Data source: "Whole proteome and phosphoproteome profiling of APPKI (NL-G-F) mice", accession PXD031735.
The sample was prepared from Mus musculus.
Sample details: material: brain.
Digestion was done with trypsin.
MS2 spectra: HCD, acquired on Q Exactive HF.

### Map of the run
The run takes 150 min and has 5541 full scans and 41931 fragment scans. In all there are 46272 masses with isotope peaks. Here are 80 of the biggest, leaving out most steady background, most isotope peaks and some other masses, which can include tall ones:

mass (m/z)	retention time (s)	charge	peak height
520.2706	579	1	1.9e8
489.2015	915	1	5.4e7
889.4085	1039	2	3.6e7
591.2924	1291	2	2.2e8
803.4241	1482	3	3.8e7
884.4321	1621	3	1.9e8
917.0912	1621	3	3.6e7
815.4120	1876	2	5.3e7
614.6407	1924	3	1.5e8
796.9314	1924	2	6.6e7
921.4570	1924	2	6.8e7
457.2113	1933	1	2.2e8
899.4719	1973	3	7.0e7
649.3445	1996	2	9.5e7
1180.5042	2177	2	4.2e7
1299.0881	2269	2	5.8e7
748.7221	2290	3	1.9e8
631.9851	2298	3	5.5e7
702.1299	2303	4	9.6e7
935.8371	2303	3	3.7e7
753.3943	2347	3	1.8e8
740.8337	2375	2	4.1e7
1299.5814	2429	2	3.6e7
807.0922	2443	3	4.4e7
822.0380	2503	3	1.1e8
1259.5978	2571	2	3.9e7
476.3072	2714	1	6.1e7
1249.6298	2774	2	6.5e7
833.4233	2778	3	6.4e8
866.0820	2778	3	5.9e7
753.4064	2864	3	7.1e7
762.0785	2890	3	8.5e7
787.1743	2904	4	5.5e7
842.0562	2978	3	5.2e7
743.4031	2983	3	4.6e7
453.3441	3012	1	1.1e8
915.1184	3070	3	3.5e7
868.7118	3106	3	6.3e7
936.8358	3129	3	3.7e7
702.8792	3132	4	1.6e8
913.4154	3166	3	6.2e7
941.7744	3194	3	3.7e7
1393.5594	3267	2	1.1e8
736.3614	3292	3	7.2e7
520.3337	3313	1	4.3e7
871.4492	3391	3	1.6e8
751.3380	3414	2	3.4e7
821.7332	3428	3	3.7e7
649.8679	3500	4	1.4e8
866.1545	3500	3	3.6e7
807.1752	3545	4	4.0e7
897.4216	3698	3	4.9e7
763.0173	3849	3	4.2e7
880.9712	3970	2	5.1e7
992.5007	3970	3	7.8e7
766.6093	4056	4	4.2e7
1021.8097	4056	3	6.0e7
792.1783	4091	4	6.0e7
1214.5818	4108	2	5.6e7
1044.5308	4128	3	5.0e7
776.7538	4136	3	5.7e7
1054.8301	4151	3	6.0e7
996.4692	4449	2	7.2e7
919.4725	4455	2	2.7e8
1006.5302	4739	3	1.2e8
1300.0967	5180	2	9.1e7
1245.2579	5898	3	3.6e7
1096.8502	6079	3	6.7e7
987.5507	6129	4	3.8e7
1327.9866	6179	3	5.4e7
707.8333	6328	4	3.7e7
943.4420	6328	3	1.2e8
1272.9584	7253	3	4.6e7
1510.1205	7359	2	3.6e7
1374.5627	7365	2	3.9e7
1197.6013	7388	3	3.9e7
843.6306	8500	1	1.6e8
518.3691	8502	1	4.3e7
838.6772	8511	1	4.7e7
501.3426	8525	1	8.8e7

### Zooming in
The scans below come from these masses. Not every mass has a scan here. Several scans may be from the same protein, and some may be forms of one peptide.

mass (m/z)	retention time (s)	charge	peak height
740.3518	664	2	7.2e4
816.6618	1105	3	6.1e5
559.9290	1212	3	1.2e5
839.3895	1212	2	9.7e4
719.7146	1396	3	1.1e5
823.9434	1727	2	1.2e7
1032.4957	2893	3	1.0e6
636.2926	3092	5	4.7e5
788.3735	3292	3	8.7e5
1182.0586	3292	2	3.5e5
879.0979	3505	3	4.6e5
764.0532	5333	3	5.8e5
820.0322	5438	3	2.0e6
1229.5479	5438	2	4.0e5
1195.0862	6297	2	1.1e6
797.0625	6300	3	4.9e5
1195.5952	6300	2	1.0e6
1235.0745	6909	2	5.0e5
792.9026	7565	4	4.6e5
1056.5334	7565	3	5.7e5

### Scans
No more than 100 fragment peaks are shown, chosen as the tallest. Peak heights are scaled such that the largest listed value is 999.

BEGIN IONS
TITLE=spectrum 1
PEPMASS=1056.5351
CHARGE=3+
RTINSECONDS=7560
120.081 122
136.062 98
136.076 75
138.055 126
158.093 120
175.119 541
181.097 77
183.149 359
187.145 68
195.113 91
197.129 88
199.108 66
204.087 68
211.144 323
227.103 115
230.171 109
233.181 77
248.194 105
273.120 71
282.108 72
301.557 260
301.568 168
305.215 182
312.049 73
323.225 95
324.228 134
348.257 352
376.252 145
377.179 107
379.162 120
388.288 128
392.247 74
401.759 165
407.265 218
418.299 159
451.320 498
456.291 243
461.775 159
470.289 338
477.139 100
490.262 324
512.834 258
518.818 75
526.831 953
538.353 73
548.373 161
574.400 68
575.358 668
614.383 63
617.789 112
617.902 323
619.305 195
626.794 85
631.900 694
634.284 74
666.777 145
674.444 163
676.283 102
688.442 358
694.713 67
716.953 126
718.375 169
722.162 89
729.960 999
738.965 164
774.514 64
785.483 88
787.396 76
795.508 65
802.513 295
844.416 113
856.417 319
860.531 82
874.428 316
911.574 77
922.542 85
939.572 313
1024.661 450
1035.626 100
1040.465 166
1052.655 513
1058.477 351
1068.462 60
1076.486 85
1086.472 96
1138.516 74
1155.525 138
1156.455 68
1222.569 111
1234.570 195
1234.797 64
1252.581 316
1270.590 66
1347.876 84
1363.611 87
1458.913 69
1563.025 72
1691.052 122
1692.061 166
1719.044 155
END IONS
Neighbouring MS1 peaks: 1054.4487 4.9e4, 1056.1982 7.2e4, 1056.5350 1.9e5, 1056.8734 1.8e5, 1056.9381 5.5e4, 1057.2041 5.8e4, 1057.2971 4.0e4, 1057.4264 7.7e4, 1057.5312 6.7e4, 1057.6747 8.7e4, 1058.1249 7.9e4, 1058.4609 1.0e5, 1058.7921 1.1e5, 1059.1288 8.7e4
Call: [TMTpro]-LRVEHLPLLTIEPPS[Phospho]DSS[Phospho]VELSDR at M+1 (0.80); alternatively [TMTpro]-LRVEHLPLLTIEPPS[Phospho]DS[Phospho]SVELSDR at M+1 (0.05); alternatively [TMTpro]-LRVEHLPLLT[Phospho]IEPPSDSS[Phospho]VELSDR at M+1 (0.05); alternatively [TMTpro]-LRVEHLPLLTIEPPSDS[Phospho]S[Phospho]VELSDR at M+1 (0.05)
The peaks do not settle the modification site.
From: IQ motif and SEC7 domain-containing protein 1 (Iqsec1, Q8R0S2)
Assigned peaks for the first candidate: y1-NH3 158.093; y1 175.119; int(LP-CO) 183.149; int(PP) 195.113; int(EP-CO) 199.108; int(LP) 211.144; int(EP) 227.103; y2-NH3 273.120; tag ion 305.215; int(LPL) 324.228; y3 377.179; b4++ 401.759; b1 418.299; b5-NH3++ 461.775; b5++ 470.289; int(PPS[Phospho]D) 477.139; y4 490.262; b6++ 526.831; b2 574.400; b7++ 575.358; y5 619.305; b8++ 631.900; b9++ 688.442; y6 718.375; b10-H2O++ 729.960; b10++ 738.965; a4 774.514; b4-NH3 785.483; y7-H3PO4 787.396; b11++ 795.508; b4 802.513; y8-H3PO4 874.428; a5 911.574; b5-NH3 922.542; b5 939.572; a6 1024.661; b6-NH3 1035.626; b6 1052.655; y10-H3PO4 1156.455; b10-H2O 1458.913; a12 1691.052; a12 iso1 1692.061; b12 1719.044

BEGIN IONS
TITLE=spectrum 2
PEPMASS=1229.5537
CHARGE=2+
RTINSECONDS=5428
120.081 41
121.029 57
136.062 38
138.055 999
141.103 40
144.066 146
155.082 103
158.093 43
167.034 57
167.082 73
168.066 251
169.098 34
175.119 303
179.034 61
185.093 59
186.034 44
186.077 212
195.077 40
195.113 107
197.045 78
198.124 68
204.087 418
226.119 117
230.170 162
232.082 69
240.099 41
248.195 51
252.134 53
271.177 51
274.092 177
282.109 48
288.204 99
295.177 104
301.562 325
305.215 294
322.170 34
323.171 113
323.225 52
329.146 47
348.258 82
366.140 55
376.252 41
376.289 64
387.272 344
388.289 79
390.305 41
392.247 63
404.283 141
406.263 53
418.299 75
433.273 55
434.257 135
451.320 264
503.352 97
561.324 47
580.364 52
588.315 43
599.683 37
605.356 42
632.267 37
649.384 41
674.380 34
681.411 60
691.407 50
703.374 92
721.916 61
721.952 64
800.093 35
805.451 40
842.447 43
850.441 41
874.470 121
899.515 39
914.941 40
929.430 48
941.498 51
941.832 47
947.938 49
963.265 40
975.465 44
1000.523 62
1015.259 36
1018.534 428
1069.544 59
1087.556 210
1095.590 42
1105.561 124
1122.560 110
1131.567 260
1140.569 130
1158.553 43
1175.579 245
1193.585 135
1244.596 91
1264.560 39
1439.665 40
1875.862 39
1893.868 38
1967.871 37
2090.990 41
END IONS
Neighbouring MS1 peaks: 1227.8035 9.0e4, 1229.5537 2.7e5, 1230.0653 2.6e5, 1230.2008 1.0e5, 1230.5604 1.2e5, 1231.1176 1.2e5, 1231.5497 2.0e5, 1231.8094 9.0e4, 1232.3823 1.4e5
Call: [TMTpro]-ETRNS[Phospho]WDS[Phospho]PAFSNDVIR (0.90)
From: IQ motif and SEC7 domain-containing protein 1 (Iqsec1, Q8R0S2)
Assigned peaks: imm(F) 120.081; y1-NH3 158.093; y1 175.119; y2-NH3 271.177; y2 288.204; tag ion 305.215; int(NDV) 329.146; y3 387.272; a1 406.263; b1 434.257; int(PAFSND) 632.267; b3-NH3 674.380; b3 691.407; y6 703.374; b4 805.451; y7 850.441; b5-H3PO4 874.470; y9-H2O 1000.523; y9 1018.534; y10-H3PO4 1087.556; b7-H3PO4 1175.579

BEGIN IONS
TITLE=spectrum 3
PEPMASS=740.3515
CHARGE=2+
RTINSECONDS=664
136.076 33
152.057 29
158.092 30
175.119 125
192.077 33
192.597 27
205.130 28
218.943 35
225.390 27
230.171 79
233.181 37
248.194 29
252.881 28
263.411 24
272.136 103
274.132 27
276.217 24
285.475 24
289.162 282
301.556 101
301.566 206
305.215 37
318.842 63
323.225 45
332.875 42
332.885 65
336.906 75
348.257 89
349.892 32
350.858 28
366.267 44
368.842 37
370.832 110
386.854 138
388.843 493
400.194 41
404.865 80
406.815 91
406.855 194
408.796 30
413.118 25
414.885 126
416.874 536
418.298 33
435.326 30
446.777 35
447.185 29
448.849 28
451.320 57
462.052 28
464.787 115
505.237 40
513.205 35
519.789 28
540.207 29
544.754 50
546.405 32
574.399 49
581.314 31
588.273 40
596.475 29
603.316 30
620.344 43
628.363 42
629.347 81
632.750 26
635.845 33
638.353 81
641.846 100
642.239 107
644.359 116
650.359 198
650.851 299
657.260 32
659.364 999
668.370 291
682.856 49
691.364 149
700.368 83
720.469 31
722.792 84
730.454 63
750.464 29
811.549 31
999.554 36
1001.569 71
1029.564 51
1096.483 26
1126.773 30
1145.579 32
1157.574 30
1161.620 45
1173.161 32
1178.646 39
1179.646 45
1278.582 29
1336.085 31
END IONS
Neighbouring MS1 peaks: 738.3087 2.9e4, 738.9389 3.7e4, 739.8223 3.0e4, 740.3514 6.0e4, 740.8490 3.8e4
Call: [TMTpro]-LRSS[Phospho]M[Oxidation]SENR (0.45); alternatively [TMTpro]-LRS[Phospho]SM[Oxidation]SENR (0.45)
The peaks do not settle the modification site.
From: IQ motif and SEC7 domain-containing protein 1 (Iqsec1, Q8R0S2)
Assigned peaks for the first candidate: y1-NH3 158.092; y1 175.119; y2-NH3 272.136; y2 289.162; tag ion 305.215; y3-H2O 400.194; b1 418.298; y4 505.237; a2 546.405; b2 574.399; y5-CH4SO 588.273; p-H3PO4++ 691.364; b4-H3PO4 730.454

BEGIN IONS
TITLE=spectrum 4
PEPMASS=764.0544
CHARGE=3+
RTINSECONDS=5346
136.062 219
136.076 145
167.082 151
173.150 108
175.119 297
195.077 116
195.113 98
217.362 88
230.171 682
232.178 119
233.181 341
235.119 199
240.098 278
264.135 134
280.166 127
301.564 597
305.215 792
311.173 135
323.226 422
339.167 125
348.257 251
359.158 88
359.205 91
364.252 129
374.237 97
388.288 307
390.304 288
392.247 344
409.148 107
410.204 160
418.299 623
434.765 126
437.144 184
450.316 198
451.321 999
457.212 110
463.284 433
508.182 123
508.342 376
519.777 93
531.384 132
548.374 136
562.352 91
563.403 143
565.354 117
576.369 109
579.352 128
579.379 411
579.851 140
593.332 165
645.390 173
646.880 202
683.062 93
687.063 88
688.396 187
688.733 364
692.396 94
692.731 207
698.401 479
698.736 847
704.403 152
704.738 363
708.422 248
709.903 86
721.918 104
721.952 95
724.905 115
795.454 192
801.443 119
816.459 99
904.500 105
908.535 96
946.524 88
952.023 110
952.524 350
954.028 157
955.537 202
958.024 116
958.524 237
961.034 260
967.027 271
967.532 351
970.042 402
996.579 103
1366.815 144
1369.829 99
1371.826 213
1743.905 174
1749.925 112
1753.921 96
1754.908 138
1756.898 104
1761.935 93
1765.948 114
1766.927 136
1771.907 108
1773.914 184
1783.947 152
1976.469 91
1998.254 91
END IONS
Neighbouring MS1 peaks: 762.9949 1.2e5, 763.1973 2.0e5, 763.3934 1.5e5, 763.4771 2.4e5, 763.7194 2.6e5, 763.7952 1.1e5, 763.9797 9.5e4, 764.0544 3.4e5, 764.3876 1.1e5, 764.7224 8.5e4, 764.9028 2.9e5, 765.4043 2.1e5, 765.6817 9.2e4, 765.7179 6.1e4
Call: [TMTpro]-SALS[Phospho]SS[Phospho]LRDLSEAGK[TMTpro] at M+1 (0.55); alternatively [TMTpro]-SALS[Phospho]S[Phospho]SLRDLSEAGK[TMTpro] at M+1 (0.40)
The peaks do not settle the modification site.
From: IQ motif and SEC7 domain-containing protein 1 (Iqsec1, Q8R0S2)
Assigned peaks for the first candidate: tag ion 305.215; a1 364.252; b1 392.247; y1 451.321; b2 463.284; y2 508.342; a3 548.374; y3-NH3 562.352; b3 576.369; y3 579.379; b4-H3PO4 645.390; y9++ 646.880; y4 708.422; y11-H3PO4++ 724.905; y5 795.454; y6 908.535

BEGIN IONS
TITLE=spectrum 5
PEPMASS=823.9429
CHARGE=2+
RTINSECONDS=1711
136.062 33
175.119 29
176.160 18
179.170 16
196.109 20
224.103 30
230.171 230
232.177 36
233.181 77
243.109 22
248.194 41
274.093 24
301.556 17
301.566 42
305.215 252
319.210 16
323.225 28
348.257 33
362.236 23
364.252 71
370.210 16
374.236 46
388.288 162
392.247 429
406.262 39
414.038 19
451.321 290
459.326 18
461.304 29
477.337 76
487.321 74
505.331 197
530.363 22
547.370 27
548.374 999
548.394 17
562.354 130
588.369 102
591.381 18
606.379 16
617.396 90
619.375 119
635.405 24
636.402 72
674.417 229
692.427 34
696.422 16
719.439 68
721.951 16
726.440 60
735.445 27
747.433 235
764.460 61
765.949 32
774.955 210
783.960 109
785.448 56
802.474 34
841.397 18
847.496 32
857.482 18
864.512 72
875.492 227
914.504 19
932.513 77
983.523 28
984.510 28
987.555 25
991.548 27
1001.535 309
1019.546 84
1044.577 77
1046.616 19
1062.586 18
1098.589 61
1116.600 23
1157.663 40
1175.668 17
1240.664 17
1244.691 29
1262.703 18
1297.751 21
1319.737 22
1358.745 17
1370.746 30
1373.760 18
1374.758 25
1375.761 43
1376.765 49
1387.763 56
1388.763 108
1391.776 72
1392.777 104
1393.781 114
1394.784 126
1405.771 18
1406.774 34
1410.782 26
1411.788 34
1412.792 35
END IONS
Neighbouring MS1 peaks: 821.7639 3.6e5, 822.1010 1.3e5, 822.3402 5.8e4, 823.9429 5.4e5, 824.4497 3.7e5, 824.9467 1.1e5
Call: [TMTpro]-SLGGQQGS[Phospho]PK[TMTpro] (0.99)
From: IQ motif and SEC7 domain-containing protein 1 (Iqsec1, Q8R0S2)
Assigned peaks: int(GGQ) 243.109; tag ion 305.215; a1 364.252; b1 392.247; y1 451.321; a2 477.337; b2-H2O 487.321; b2 505.331; y2-H2O 530.363; y2 548.374; b3 562.354; a4 591.381; y3-H3PO4 617.396; b4 619.375; y4-H3PO4 674.417; a5 719.439; b5 747.433; p-H3PO4++ 774.955; y5-H3PO4 802.474; a6 847.496; b6-H2O 857.482; b6 875.492; b7-H2O 914.504; b7 932.513; y7-H3PO4 987.555; b8-H3PO4 1001.535; y8-H3PO4 1044.577; b9-H3PO4 1098.589; y9-H3PO4 1157.663

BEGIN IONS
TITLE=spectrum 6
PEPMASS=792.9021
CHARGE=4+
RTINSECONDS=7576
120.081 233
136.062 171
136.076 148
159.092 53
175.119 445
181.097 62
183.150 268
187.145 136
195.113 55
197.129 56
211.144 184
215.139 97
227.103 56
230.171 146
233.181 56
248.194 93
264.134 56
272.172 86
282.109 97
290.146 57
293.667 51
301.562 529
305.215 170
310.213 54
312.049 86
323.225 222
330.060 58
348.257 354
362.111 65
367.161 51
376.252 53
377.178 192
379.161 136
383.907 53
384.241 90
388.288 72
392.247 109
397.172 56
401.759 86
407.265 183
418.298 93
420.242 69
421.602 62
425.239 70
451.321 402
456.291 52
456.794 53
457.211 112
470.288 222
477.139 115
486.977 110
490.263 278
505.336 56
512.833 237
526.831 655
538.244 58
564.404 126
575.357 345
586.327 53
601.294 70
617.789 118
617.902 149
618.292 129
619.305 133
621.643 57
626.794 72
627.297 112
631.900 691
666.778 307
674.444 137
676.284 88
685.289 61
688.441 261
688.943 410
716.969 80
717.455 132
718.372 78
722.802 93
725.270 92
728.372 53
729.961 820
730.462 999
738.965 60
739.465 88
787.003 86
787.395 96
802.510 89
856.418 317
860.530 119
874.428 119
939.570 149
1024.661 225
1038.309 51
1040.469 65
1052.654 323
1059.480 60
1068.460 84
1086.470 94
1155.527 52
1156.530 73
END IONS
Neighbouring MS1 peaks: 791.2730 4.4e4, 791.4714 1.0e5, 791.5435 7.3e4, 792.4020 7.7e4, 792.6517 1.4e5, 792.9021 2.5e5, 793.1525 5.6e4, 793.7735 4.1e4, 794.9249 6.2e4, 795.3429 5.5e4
Call: [TMTpro]-LRVEHLPLLTIEPPS[Phospho]DSS[Phospho]VELSDR at M+2 (0.50); alternatively [TMTpro]-LRVEHLPLLTIEPPS[Phospho]DS[Phospho]SVELSDR at M+2 (0.15); alternatively [TMTpro]-LRVEHLPLLT[Phospho]IEPPSDSS[Phospho]VELSDR at M+2 (0.15); alternatively [TMTpro]-LRVEHLPLLTIEPPSDS[Phospho]S[Phospho]VELSDR at M+2 (0.10)
The peaks do not settle the modification site.
From: IQ motif and SEC7 domain-containing protein 1 (Iqsec1, Q8R0S2)
Assigned peaks for the first candidate: y1 175.119; int(LP-CO) 183.150; int(LT-CO) 187.145; int(PP) 195.113; int(LT-H2O) 197.129; int(LP) 211.144; int(LT) 215.139; int(EP) 227.103; y2 290.146; tag ion 305.215; int(PPS[Phospho]) 362.111; y3 377.178; b7+++ 383.907; b7+++ iso1 384.241; b4++ 401.759; b1 418.298; b8+++ 421.602; b5++ 470.288; int(PPS[Phospho]D) 477.139; y4 490.263; b6++ 526.831; b7++ 575.357; y5-H2O 601.294; y5 619.305; b8++ 631.900; b9++ 688.441; b9++ iso1 688.943; y6 718.372; b10-H2O++ 729.961; b10-H2O++ iso1 730.462; b10++ 738.965; b10++ iso1 739.465; y7-H3PO4 787.395; b4 802.510; y8-H3PO4 874.428; b5 939.570; a6 1024.661; b6 1052.654

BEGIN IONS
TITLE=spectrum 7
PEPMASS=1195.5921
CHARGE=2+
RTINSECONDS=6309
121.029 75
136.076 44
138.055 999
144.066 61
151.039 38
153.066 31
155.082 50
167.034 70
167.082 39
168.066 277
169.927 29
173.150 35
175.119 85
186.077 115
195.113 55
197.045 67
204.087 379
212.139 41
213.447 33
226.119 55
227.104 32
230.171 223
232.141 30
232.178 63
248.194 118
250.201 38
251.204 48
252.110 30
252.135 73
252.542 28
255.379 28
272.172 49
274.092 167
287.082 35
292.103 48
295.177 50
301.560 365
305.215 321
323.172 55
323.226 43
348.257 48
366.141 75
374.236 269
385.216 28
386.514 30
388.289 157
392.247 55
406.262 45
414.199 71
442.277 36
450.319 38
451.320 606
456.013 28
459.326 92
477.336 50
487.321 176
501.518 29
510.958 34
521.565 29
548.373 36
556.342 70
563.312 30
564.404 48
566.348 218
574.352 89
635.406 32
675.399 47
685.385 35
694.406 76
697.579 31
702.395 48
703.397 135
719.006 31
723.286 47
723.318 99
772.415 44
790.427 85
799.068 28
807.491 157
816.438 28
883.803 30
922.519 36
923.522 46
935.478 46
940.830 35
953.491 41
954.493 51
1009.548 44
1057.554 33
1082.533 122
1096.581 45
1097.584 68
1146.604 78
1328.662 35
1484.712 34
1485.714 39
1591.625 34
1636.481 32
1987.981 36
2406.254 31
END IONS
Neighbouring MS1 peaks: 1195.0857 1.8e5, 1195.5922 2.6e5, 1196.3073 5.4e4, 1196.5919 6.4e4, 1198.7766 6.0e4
Call: [TMTpro]-S[Phospho]LSESYELSSDLQDK[TMTpro] at M+1 (0.50); alternatively [TMTpro]-SLS[Phospho]ESYELSSDLQDK[TMTpro] at M+1 (0.40); alternatively [TMTpro]-SLSES[Phospho]YELSSDLQDK[TMTpro] at M+1 (0.05)
The peaks do not settle the modification site.
From: IQ motif and SEC7 domain-containing protein 1 (Iqsec1, Q8R0S2)
Assigned peaks for the first candidate: imm(Y) 136.076; tag ion 305.215; y1 451.320; b2-H3PO4 487.321; y2 566.348; b3-H3PO4 574.352; y3 694.406; b4-H3PO4 703.397; b5-H3PO4 790.427; y4 807.491; y5 922.519; y5 iso1 923.522; b6-H3PO4 953.491; b6-H3PO4 iso1 954.493; y6 1009.548; b7-H3PO4 1082.533; y7 1096.581; y7 iso1 1097.584; b11-H3PO4 1484.712; b11-H3PO4 iso1 1485.714

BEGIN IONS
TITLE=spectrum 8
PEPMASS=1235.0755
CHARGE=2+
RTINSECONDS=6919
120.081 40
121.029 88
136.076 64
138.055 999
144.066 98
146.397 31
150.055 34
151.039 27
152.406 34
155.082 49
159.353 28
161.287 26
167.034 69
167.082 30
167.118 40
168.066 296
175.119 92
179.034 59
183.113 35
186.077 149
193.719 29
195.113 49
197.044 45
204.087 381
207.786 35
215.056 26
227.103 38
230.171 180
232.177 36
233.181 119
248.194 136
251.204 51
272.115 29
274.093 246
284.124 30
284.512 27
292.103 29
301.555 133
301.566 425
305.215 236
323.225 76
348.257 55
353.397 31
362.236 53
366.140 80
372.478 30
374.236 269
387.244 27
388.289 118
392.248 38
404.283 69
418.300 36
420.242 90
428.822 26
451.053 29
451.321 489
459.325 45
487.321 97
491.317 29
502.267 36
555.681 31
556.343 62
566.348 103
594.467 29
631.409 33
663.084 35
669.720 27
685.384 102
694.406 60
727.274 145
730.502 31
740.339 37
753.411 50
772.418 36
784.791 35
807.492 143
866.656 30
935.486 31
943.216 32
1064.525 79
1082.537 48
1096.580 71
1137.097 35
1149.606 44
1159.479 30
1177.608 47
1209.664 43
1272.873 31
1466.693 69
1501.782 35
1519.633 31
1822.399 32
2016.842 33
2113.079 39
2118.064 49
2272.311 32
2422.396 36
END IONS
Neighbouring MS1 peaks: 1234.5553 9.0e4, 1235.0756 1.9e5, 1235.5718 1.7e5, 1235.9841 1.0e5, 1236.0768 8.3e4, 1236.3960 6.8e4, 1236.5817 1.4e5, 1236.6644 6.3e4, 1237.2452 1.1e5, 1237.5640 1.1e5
Call: [TMTpro]-S[Phospho]LSES[Phospho]YELSSDLQDK[TMTpro] (0.35); alternatively [TMTpro]-S[Phospho]LS[Phospho]ESYELSSDLQDK[TMTpro] (0.25); alternatively [TMTpro]-SLS[Phospho]ES[Phospho]YELSSDLQDK[TMTpro] (0.15); alternatively [TMTpro]-S[Phospho]LSESY[Phospho]ELSSDLQDK[TMTpro] (0.05)
The peaks do not settle the modification site.
From: IQ motif and SEC7 domain-containing protein 1 (Iqsec1, Q8R0S2)
Assigned peaks for the first candidate: imm(Y) 136.076; tag ion 305.215; y1 451.321; b2-H3PO4 487.321; y2 566.348; y3 694.406; y4 807.492; y7 1096.580; y8 1209.664; y10 1501.782

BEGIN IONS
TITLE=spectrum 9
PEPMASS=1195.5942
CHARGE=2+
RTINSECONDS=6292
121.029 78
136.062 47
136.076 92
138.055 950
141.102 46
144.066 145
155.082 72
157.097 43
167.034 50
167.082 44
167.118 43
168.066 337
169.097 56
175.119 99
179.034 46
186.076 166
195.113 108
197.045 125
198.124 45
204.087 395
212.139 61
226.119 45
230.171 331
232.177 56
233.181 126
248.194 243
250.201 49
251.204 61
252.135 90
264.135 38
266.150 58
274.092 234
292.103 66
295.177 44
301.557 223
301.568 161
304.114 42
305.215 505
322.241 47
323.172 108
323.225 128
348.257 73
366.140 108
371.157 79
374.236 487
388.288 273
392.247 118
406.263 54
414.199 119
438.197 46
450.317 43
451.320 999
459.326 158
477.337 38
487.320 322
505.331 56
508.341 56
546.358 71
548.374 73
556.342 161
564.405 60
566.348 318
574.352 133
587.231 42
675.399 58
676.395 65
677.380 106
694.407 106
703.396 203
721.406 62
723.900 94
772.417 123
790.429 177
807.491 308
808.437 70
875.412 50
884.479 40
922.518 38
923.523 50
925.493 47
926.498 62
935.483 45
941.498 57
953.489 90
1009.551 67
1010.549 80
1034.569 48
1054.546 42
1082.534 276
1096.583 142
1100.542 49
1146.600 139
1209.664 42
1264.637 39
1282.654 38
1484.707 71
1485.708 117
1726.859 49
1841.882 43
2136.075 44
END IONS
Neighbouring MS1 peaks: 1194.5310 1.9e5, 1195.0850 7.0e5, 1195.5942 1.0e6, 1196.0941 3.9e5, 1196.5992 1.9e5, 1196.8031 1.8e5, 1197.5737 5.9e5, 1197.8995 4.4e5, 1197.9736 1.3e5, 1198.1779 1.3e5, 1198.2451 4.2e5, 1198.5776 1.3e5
Call: [TMTpro]-SLSES[Phospho]YELSSDLQDK[TMTpro] at M+1 (0.80); alternatively [TMTpro]-SLS[Phospho]ESYELSSDLQDK[TMTpro] at M+1 (0.20)
The peaks do not settle the modification site.
From: IQ motif and SEC7 domain-containing protein 1 (Iqsec1, Q8R0S2)
Assigned peaks for the first candidate: imm(Y) 136.076; tag ion 305.215; b1 392.247; y1 451.320; a2 477.337; b2-H2O 487.320; b2 505.331; y2 566.348; b3-H2O 574.352; y3-H2O 676.395; y3-NH3 677.380; y3 694.407; b4-H2O 703.396; b4 721.406; b5-H3PO4 790.429; y4 807.491; y5 922.518; y5 iso1 923.523; b6-H3PO4 953.489; y6 1009.551; y6 iso1 1010.549; b7-H3PO4 1082.534; y7 1096.583; y8 1209.664; b9-H3PO4 1282.654; b11-H3PO4 1484.707; b11-H3PO4 iso1 1485.708

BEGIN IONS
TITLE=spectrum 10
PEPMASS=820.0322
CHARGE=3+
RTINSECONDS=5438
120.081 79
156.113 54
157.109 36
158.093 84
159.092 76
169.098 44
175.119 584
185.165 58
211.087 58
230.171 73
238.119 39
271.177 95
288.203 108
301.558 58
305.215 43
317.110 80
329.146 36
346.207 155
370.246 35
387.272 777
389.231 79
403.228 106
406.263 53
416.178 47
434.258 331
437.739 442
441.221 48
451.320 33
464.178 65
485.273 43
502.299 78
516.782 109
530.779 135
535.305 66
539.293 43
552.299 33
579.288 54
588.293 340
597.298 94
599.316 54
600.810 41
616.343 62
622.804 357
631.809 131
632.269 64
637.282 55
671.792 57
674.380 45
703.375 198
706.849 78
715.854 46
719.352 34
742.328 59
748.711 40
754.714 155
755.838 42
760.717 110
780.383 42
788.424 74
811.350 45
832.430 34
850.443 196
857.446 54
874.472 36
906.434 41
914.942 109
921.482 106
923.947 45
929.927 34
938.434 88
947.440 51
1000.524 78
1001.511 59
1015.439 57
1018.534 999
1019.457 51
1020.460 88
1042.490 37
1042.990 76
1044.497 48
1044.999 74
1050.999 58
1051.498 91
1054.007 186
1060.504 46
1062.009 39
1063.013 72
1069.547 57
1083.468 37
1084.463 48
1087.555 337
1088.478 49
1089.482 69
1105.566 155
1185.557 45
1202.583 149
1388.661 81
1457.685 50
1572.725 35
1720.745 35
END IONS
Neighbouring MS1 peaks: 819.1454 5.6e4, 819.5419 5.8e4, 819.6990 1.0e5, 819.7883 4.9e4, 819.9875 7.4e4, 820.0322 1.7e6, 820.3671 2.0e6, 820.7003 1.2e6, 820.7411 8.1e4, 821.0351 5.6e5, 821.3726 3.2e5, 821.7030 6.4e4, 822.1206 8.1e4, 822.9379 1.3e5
Same neutral mass as scan 2, in a different charge state and at about the same time. The peaks in common include that scan's b1, y1, y2, y3, y6, y7 and y9.
Call: [TMTpro]-ETRNS[Phospho]WDS[Phospho]PAFSNDVIR (0.99)
From: IQ motif and SEC7 domain-containing protein 1 (Iqsec1, Q8R0S2)
Assigned peaks: imm(F) 120.081; y1-H2O 157.109; y1-NH3 158.093; imm(W) 159.092; int(PA) 169.098; y1 175.119; y2-NH3 271.177; y2 288.203; tag ion 305.215; int(SND) 317.110; int(NDV) 329.146; b3++ 346.207; y3-NH3 370.246; y3 387.272; b4++ 403.228; a1 406.263; int(SNDV) 416.178; b1 434.258; b5-H3PO4++ 437.739; int(FSND) 464.178; y4-NH3 485.273; y4 502.299; b6-H3PO4++ 530.779; b2 535.305; b7-H3PO4++ 588.293; y5-NH3 599.316; y5 616.343; int(PAFSND) 632.269; b7++ 637.282; b8-H3PO4++ 671.792; b3-NH3 674.380; y6 703.375; b10-H3PO4++ 755.838; b4-NH3 788.424; y7-H2O 832.430; y7 850.443; b5-H3PO4 874.472; y8 921.482; y9-H2O 1000.524; y9-NH3 1001.511; y9 1018.534; y10-H3PO4 1087.555; y11-H3PO4 1202.583; y12-H3PO4 1388.661

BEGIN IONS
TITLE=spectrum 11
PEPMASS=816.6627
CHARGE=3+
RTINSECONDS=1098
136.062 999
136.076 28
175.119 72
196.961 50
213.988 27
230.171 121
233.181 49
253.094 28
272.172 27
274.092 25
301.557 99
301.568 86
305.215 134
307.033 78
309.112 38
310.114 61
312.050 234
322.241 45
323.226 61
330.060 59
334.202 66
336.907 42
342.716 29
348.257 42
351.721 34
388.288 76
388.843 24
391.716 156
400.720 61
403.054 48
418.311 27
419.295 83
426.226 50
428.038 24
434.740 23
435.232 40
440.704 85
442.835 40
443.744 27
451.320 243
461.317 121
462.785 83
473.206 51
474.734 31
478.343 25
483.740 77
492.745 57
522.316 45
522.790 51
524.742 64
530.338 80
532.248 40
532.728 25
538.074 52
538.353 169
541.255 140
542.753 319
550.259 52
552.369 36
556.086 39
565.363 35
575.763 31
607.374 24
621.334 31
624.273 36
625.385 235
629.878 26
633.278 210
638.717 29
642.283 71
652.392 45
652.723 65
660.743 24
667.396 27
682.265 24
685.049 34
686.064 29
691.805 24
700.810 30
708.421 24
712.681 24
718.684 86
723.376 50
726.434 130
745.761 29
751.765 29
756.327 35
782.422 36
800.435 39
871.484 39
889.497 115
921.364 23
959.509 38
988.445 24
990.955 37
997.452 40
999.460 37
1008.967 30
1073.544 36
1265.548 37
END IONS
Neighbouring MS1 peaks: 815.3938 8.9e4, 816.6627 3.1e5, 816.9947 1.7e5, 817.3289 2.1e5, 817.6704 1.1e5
Call: [TMTpro]-RS[Phospho]HDS[Phospho]DDS[Phospho]DYTSSK[TMTpro] (0.50); alternatively [TMTpro]-RS[Phospho]HDSDDS[Phospho]DY[Phospho]TSSK[TMTpro] (0.35); alternatively [TMTpro]-RS[Phospho]HDSDDS[Phospho]DYT[Phospho]SSK[TMTpro] (0.10)
The peaks do not settle the modification site.
From: G patch domain-containing protein 8 (Gpatch8, A2A6A1)
Assigned peaks for the first candidate: imm(Y) 136.076; tag ion 305.215; b3-H3PO4++ 334.202; b4-H3PO4++ 391.716; b4++ 440.704; y1 451.320; b1 461.317; b2-H3PO4 530.338; b6-H3PO4++ 532.728; y2 538.353; y3-H2O 607.374; y3 625.385; b3-H3PO4 667.396; y4-H2O 708.421; y4 726.434; b4-H3PO4 782.422; y5-H2O 871.484; y5 889.497; y7-H3PO4 1073.544

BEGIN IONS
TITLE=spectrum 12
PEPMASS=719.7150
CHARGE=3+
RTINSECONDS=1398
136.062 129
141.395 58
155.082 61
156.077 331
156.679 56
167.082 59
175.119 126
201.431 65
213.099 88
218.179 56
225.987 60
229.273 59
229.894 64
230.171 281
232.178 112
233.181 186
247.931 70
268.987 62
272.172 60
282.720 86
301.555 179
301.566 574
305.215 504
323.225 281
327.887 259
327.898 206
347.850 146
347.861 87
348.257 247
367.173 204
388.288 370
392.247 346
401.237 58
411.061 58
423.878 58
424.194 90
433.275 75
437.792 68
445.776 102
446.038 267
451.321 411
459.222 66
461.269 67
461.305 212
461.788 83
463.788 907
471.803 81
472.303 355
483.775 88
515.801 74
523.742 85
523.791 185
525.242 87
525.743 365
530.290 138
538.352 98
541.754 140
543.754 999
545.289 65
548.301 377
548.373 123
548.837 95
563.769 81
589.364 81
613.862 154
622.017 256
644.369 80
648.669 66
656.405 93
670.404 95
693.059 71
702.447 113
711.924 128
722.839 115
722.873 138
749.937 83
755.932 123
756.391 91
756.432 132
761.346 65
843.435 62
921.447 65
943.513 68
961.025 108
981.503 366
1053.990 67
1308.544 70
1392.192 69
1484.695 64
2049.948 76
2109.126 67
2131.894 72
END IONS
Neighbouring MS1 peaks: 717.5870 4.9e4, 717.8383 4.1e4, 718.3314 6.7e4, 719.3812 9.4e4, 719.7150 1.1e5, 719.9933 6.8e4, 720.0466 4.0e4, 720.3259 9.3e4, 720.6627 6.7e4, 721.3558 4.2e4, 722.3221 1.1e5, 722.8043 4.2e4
Call: [+304.2071]-SSS[+79.9663]PK[+304.2071]PQGC[+58.0055]SK[+304.2071] at M+1 (0.60); alternatively [+304.2071]-SS[+79.9663]SPK[+304.2071]PQGC[+58.0055]SK[+304.2071] at M+1 (0.30)
The peaks do not settle the modification site.
From: G patch domain-containing protein 8 (Gpatch8, A2A6A1)
Assigned peaks for the first candidate: tag ion 305.215; b1 392.247; y1 451.321; b2-H2O 461.269; y2 538.352; b3-H3PO4 548.301; y8++ 755.932; y4 756.391; y8++ iso1 756.432; y6 981.503

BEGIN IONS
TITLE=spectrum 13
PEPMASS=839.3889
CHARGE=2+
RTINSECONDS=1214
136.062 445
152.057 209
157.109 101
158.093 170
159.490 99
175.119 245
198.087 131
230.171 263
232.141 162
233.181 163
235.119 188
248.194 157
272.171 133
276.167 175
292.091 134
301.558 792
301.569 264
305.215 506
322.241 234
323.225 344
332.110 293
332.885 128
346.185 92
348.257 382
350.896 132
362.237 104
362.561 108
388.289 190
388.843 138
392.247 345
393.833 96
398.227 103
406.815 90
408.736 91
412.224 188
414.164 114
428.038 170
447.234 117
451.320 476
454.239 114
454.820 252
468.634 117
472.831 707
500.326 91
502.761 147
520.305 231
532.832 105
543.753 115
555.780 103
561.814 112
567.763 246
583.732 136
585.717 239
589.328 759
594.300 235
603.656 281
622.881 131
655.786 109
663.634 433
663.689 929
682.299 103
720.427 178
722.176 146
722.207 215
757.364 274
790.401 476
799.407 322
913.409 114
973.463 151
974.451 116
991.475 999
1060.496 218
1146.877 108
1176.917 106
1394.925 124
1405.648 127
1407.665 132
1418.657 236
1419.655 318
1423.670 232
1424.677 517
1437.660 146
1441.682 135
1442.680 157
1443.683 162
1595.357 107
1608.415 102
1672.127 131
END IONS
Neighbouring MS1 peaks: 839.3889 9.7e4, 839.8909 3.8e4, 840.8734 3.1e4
Call: [TMTpro]-SQS[Phospho]PHYFQSGR (0.99)
From: G patch domain-containing protein 8 (Gpatch8, A2A6A1)
Assigned peaks: y1-H2O 157.109; y1-NH3 158.093; y1 175.119; y2 232.141; tag ion 305.215; b1 392.247; b5-H3PO4++ 412.224; y4 447.234; b2 520.305; b3-H3PO4 589.328; y5 594.300; y6 757.364; p-H3PO4++ 790.401; y8-H2O 973.463; y8-NH3 974.451; y8 991.475; y9-H3PO4 1060.496

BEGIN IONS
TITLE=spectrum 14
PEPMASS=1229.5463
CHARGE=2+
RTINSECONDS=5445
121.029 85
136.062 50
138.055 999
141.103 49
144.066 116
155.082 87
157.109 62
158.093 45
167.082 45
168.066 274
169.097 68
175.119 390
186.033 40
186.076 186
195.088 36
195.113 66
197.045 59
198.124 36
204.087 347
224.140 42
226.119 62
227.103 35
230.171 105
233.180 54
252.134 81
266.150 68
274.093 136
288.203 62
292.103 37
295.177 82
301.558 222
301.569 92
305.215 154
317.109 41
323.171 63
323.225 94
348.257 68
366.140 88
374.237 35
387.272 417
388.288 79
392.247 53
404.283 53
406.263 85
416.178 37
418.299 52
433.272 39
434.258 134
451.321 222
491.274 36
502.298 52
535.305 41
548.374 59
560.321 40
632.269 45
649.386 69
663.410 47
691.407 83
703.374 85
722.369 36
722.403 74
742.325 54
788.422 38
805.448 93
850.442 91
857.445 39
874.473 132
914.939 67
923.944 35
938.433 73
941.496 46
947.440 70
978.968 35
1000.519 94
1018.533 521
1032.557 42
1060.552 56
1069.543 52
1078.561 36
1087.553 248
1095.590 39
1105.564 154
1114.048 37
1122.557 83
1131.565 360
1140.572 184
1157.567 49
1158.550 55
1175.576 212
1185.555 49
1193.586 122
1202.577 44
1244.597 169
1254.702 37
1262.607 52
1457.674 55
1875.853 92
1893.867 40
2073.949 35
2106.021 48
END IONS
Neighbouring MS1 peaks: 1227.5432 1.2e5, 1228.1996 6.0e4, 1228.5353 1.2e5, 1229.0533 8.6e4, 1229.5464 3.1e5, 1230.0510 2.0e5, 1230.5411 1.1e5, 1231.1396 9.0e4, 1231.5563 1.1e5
The same neutral mass as scan 10, in a different charge state and at about the same time. Recurring here: scan 10's b2, y1, y2, y3, y4, y6, y7 and y9.
Call: [TMTpro]-ETRNS[Phospho]WDS[Phospho]PAFSNDVIR (0.99)
From: IQ motif and SEC7 domain-containing protein 1 (Iqsec1, Q8R0S2)
Assigned peaks: y1-H2O 157.109; y1-NH3 158.093; y1 175.119; y2 288.203; tag ion 305.215; int(SND) 317.109; y3 387.272; a1 406.263; int(SNDV) 416.178; b1 434.258; y4 502.298; b2 535.305; int(PAFSND) 632.269; a3 663.410; b3 691.407; y6 703.374; b4-NH3 788.422; b4 805.448; y7 850.442; b5-H3PO4 874.473; y9-H2O 1000.519; y9 1018.533; b6-H3PO4 1060.552; y10-H3PO4 1087.553; b7-H3PO4 1175.576; y11-H3PO4 1202.577

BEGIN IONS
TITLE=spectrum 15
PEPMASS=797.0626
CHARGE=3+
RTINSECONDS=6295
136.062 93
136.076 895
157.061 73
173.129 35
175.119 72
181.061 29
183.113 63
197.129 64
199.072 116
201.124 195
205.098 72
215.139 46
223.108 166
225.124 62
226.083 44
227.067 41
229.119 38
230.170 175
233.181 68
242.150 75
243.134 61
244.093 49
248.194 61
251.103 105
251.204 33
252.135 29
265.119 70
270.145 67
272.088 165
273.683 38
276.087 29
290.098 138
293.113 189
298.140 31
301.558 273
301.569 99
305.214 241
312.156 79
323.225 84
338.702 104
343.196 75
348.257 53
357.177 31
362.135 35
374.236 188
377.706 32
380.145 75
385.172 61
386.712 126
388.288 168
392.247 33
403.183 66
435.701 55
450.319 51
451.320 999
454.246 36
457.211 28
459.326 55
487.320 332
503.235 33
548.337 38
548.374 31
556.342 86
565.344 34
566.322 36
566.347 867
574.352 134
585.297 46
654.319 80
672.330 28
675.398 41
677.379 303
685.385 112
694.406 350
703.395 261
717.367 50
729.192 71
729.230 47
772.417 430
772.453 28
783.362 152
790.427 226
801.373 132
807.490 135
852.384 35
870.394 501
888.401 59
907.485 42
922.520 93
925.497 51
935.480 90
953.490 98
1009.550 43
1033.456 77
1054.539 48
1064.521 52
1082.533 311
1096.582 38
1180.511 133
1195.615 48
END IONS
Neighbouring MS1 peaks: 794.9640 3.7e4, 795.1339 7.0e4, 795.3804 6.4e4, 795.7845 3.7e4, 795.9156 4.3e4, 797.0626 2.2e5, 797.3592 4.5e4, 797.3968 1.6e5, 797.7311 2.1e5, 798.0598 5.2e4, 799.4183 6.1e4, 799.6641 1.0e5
Call: [TMTpro]-S[Phospho]LSESYELSSDLQDK[TMTpro] (0.98)
From: IQ motif and SEC7 domain-containing protein 1 (Iqsec1, Q8R0S2)
Assigned peaks: imm(Y) 136.076; int(LS-CO) 173.129; int(LS-H2O) 183.113; int(LS) 201.124; int(EL-CO) 215.139; int(SY-CO) 223.108; int(EL-H2O) 225.124; int(DL) 229.119; int(LQ) 242.150; int(EL) 243.134; int(QD) 244.093; int(SY) 251.103; int(YE-CO) 265.119; int(SSD-H2O) 272.088; int(SSD) 290.098; int(YE) 293.113; tag ion 305.214; y3-H2O++ 338.702; int(DLQ) 357.177; int(ESY-H2O) 362.135; int(ESY) 380.145; int(LSSD) 403.183; y1 451.320; b2-H3PO4 487.320; y2-H2O 548.337; y2 566.347; b3-H3PO4 574.352; b2 585.297; b3-H2O 654.319; b3 672.330; y3-NH3 677.379; y3 694.406; b4-H3PO4 703.395; b4-H2O 783.362; b5-H3PO4 790.427; b4 801.373; y4 807.490; b5-H2O 870.394; b5 888.401; y5 922.520; b6-H3PO4 953.490; y6 1009.550; b6-H2O 1033.456; b7-H3PO4 1082.533; y7 1096.582; b7 1180.511; b8-H3PO4 1195.615

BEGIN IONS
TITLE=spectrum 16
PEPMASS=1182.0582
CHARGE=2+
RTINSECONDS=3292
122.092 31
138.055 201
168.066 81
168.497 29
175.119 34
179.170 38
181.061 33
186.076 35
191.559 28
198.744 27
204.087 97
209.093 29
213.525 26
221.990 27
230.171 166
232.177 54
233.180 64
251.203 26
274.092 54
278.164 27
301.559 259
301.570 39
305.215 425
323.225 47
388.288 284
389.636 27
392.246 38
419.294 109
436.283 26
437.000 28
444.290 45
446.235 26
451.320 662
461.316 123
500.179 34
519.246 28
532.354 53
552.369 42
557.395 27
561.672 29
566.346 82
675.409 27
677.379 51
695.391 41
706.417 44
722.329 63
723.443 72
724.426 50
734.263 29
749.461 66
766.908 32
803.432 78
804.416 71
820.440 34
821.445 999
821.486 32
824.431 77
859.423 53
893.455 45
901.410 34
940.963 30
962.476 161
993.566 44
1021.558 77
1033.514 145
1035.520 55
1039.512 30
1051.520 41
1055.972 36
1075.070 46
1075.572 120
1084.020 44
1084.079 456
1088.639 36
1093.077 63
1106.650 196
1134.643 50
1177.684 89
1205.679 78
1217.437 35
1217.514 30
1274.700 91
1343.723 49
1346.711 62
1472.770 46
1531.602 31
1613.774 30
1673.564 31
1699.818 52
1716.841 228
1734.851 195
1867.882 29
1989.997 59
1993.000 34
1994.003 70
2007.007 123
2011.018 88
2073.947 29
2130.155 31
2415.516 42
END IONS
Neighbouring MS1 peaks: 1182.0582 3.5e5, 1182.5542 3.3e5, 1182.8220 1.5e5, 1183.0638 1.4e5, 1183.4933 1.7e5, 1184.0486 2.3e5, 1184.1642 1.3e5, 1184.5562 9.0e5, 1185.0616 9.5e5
Call: [TMTpro]-RASSDLSIAS[Phospho]S[Phospho]EEDK[TMTpro] (0.99)
From: STE20-like serine/threonine-protein kinase (Slk, O54988)
Assigned peaks: tag ion 305.215; y1 451.320; b1 461.316; b2 532.354; y2 566.346; y3-H2O 677.379; y3 695.391; b4 706.417; b5-H2O 803.432; b5-NH3 804.416; b5 821.445; y4 824.431; y5-H3PO4 893.455; a7 993.566; b7 1021.558; a8 1106.650; b8 1134.643; a9 1177.684; b9 1205.679; b10-H3PO4 1274.700

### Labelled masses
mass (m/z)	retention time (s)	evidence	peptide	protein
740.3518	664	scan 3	[TMTpro]-LRSS[Phospho]M[Oxidation]SENR (site uncertain)	Iqsec1
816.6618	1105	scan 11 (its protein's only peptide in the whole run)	[TMTpro]-RS[Phospho]HDS[Phospho]DDS[Phospho]DYTSSK[TMTpro] (site uncertain)	Gpatch8 (rests on one peptide)
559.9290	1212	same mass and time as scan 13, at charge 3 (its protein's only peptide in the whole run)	[TMTpro]-SQS[Phospho]PHYFQSGR	Gpatch8 (rests on one peptide)
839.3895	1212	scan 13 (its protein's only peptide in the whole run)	[TMTpro]-SQS[Phospho]PHYFQSGR	Gpatch8 (rests on one peptide)
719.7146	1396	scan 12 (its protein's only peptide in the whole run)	[+304.2071]-SSS[+79.9663]PK[+304.2071]PQGC[+58.0055]SK[+304.2071] at M+1 (site uncertain)	Gpatch8 (rests on one peptide)
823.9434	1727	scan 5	[TMTpro]-SLGGQQGS[Phospho]PK[TMTpro]	Iqsec1
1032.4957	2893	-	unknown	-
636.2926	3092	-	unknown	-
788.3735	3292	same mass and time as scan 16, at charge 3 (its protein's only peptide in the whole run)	[TMTpro]-RASSDLSIAS[Phospho]S[Phospho]EEDK[TMTpro]	Slk (rests on one peptide)
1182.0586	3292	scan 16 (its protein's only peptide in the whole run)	[TMTpro]-RASSDLSIAS[Phospho]S[Phospho]EEDK[TMTpro]	Slk (rests on one peptide)
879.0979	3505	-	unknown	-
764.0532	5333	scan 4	[TMTpro]-SALS[Phospho]SS[Phospho]LRDLSEAGK[TMTpro] at M+1 (site uncertain)	Iqsec1
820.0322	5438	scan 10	[TMTpro]-ETRNS[Phospho]WDS[Phospho]PAFSNDVIR	Iqsec1
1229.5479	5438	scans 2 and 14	[TMTpro]-ETRNS[Phospho]WDS[Phospho]PAFSNDVIR	Iqsec1
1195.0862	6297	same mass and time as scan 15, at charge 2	[TMTpro]-S[Phospho]LSESYELSSDLQDK[TMTpro]	Iqsec1
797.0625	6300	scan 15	[TMTpro]-S[Phospho]LSESYELSSDLQDK[TMTpro]	Iqsec1
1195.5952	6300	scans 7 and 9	[TMTpro]-SLSES[Phospho]YELSSDLQDK[TMTpro] at M+1 (site uncertain)	Iqsec1
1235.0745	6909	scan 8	[TMTpro]-S[Phospho]LSES[Phospho]YELSSDLQDK[TMTpro] (site uncertain)	Iqsec1
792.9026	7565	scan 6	[TMTpro]-LRVEHLPLLTIEPPS[Phospho]DSS[Phospho]VELSDR at M+2 (site uncertain)	Iqsec1
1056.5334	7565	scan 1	[TMTpro]-LRVEHLPLLTIEPPS[Phospho]DSS[Phospho]VELSDR at M+1 (site uncertain)	Iqsec1

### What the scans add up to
- Scans 1, 2, 3, 4, 5, 6, 7, 8, 9, 10, 14 and 15: 6 peptides of IQ motif and SEC7 domain-containing protein 1 (Iqsec1, Q8R0S2). These scans cover residues 104-118, 156-164, 370-393, 408-417, 506-522 and 918-932 of its 961 residues.
- Scans 11, 12 and 13: 3 peptides of G patch domain-containing protein 8 (Gpatch8, A2A6A1). These scans cover residues 437-447, 911-924 and 1037-1047 of its 1505 residues.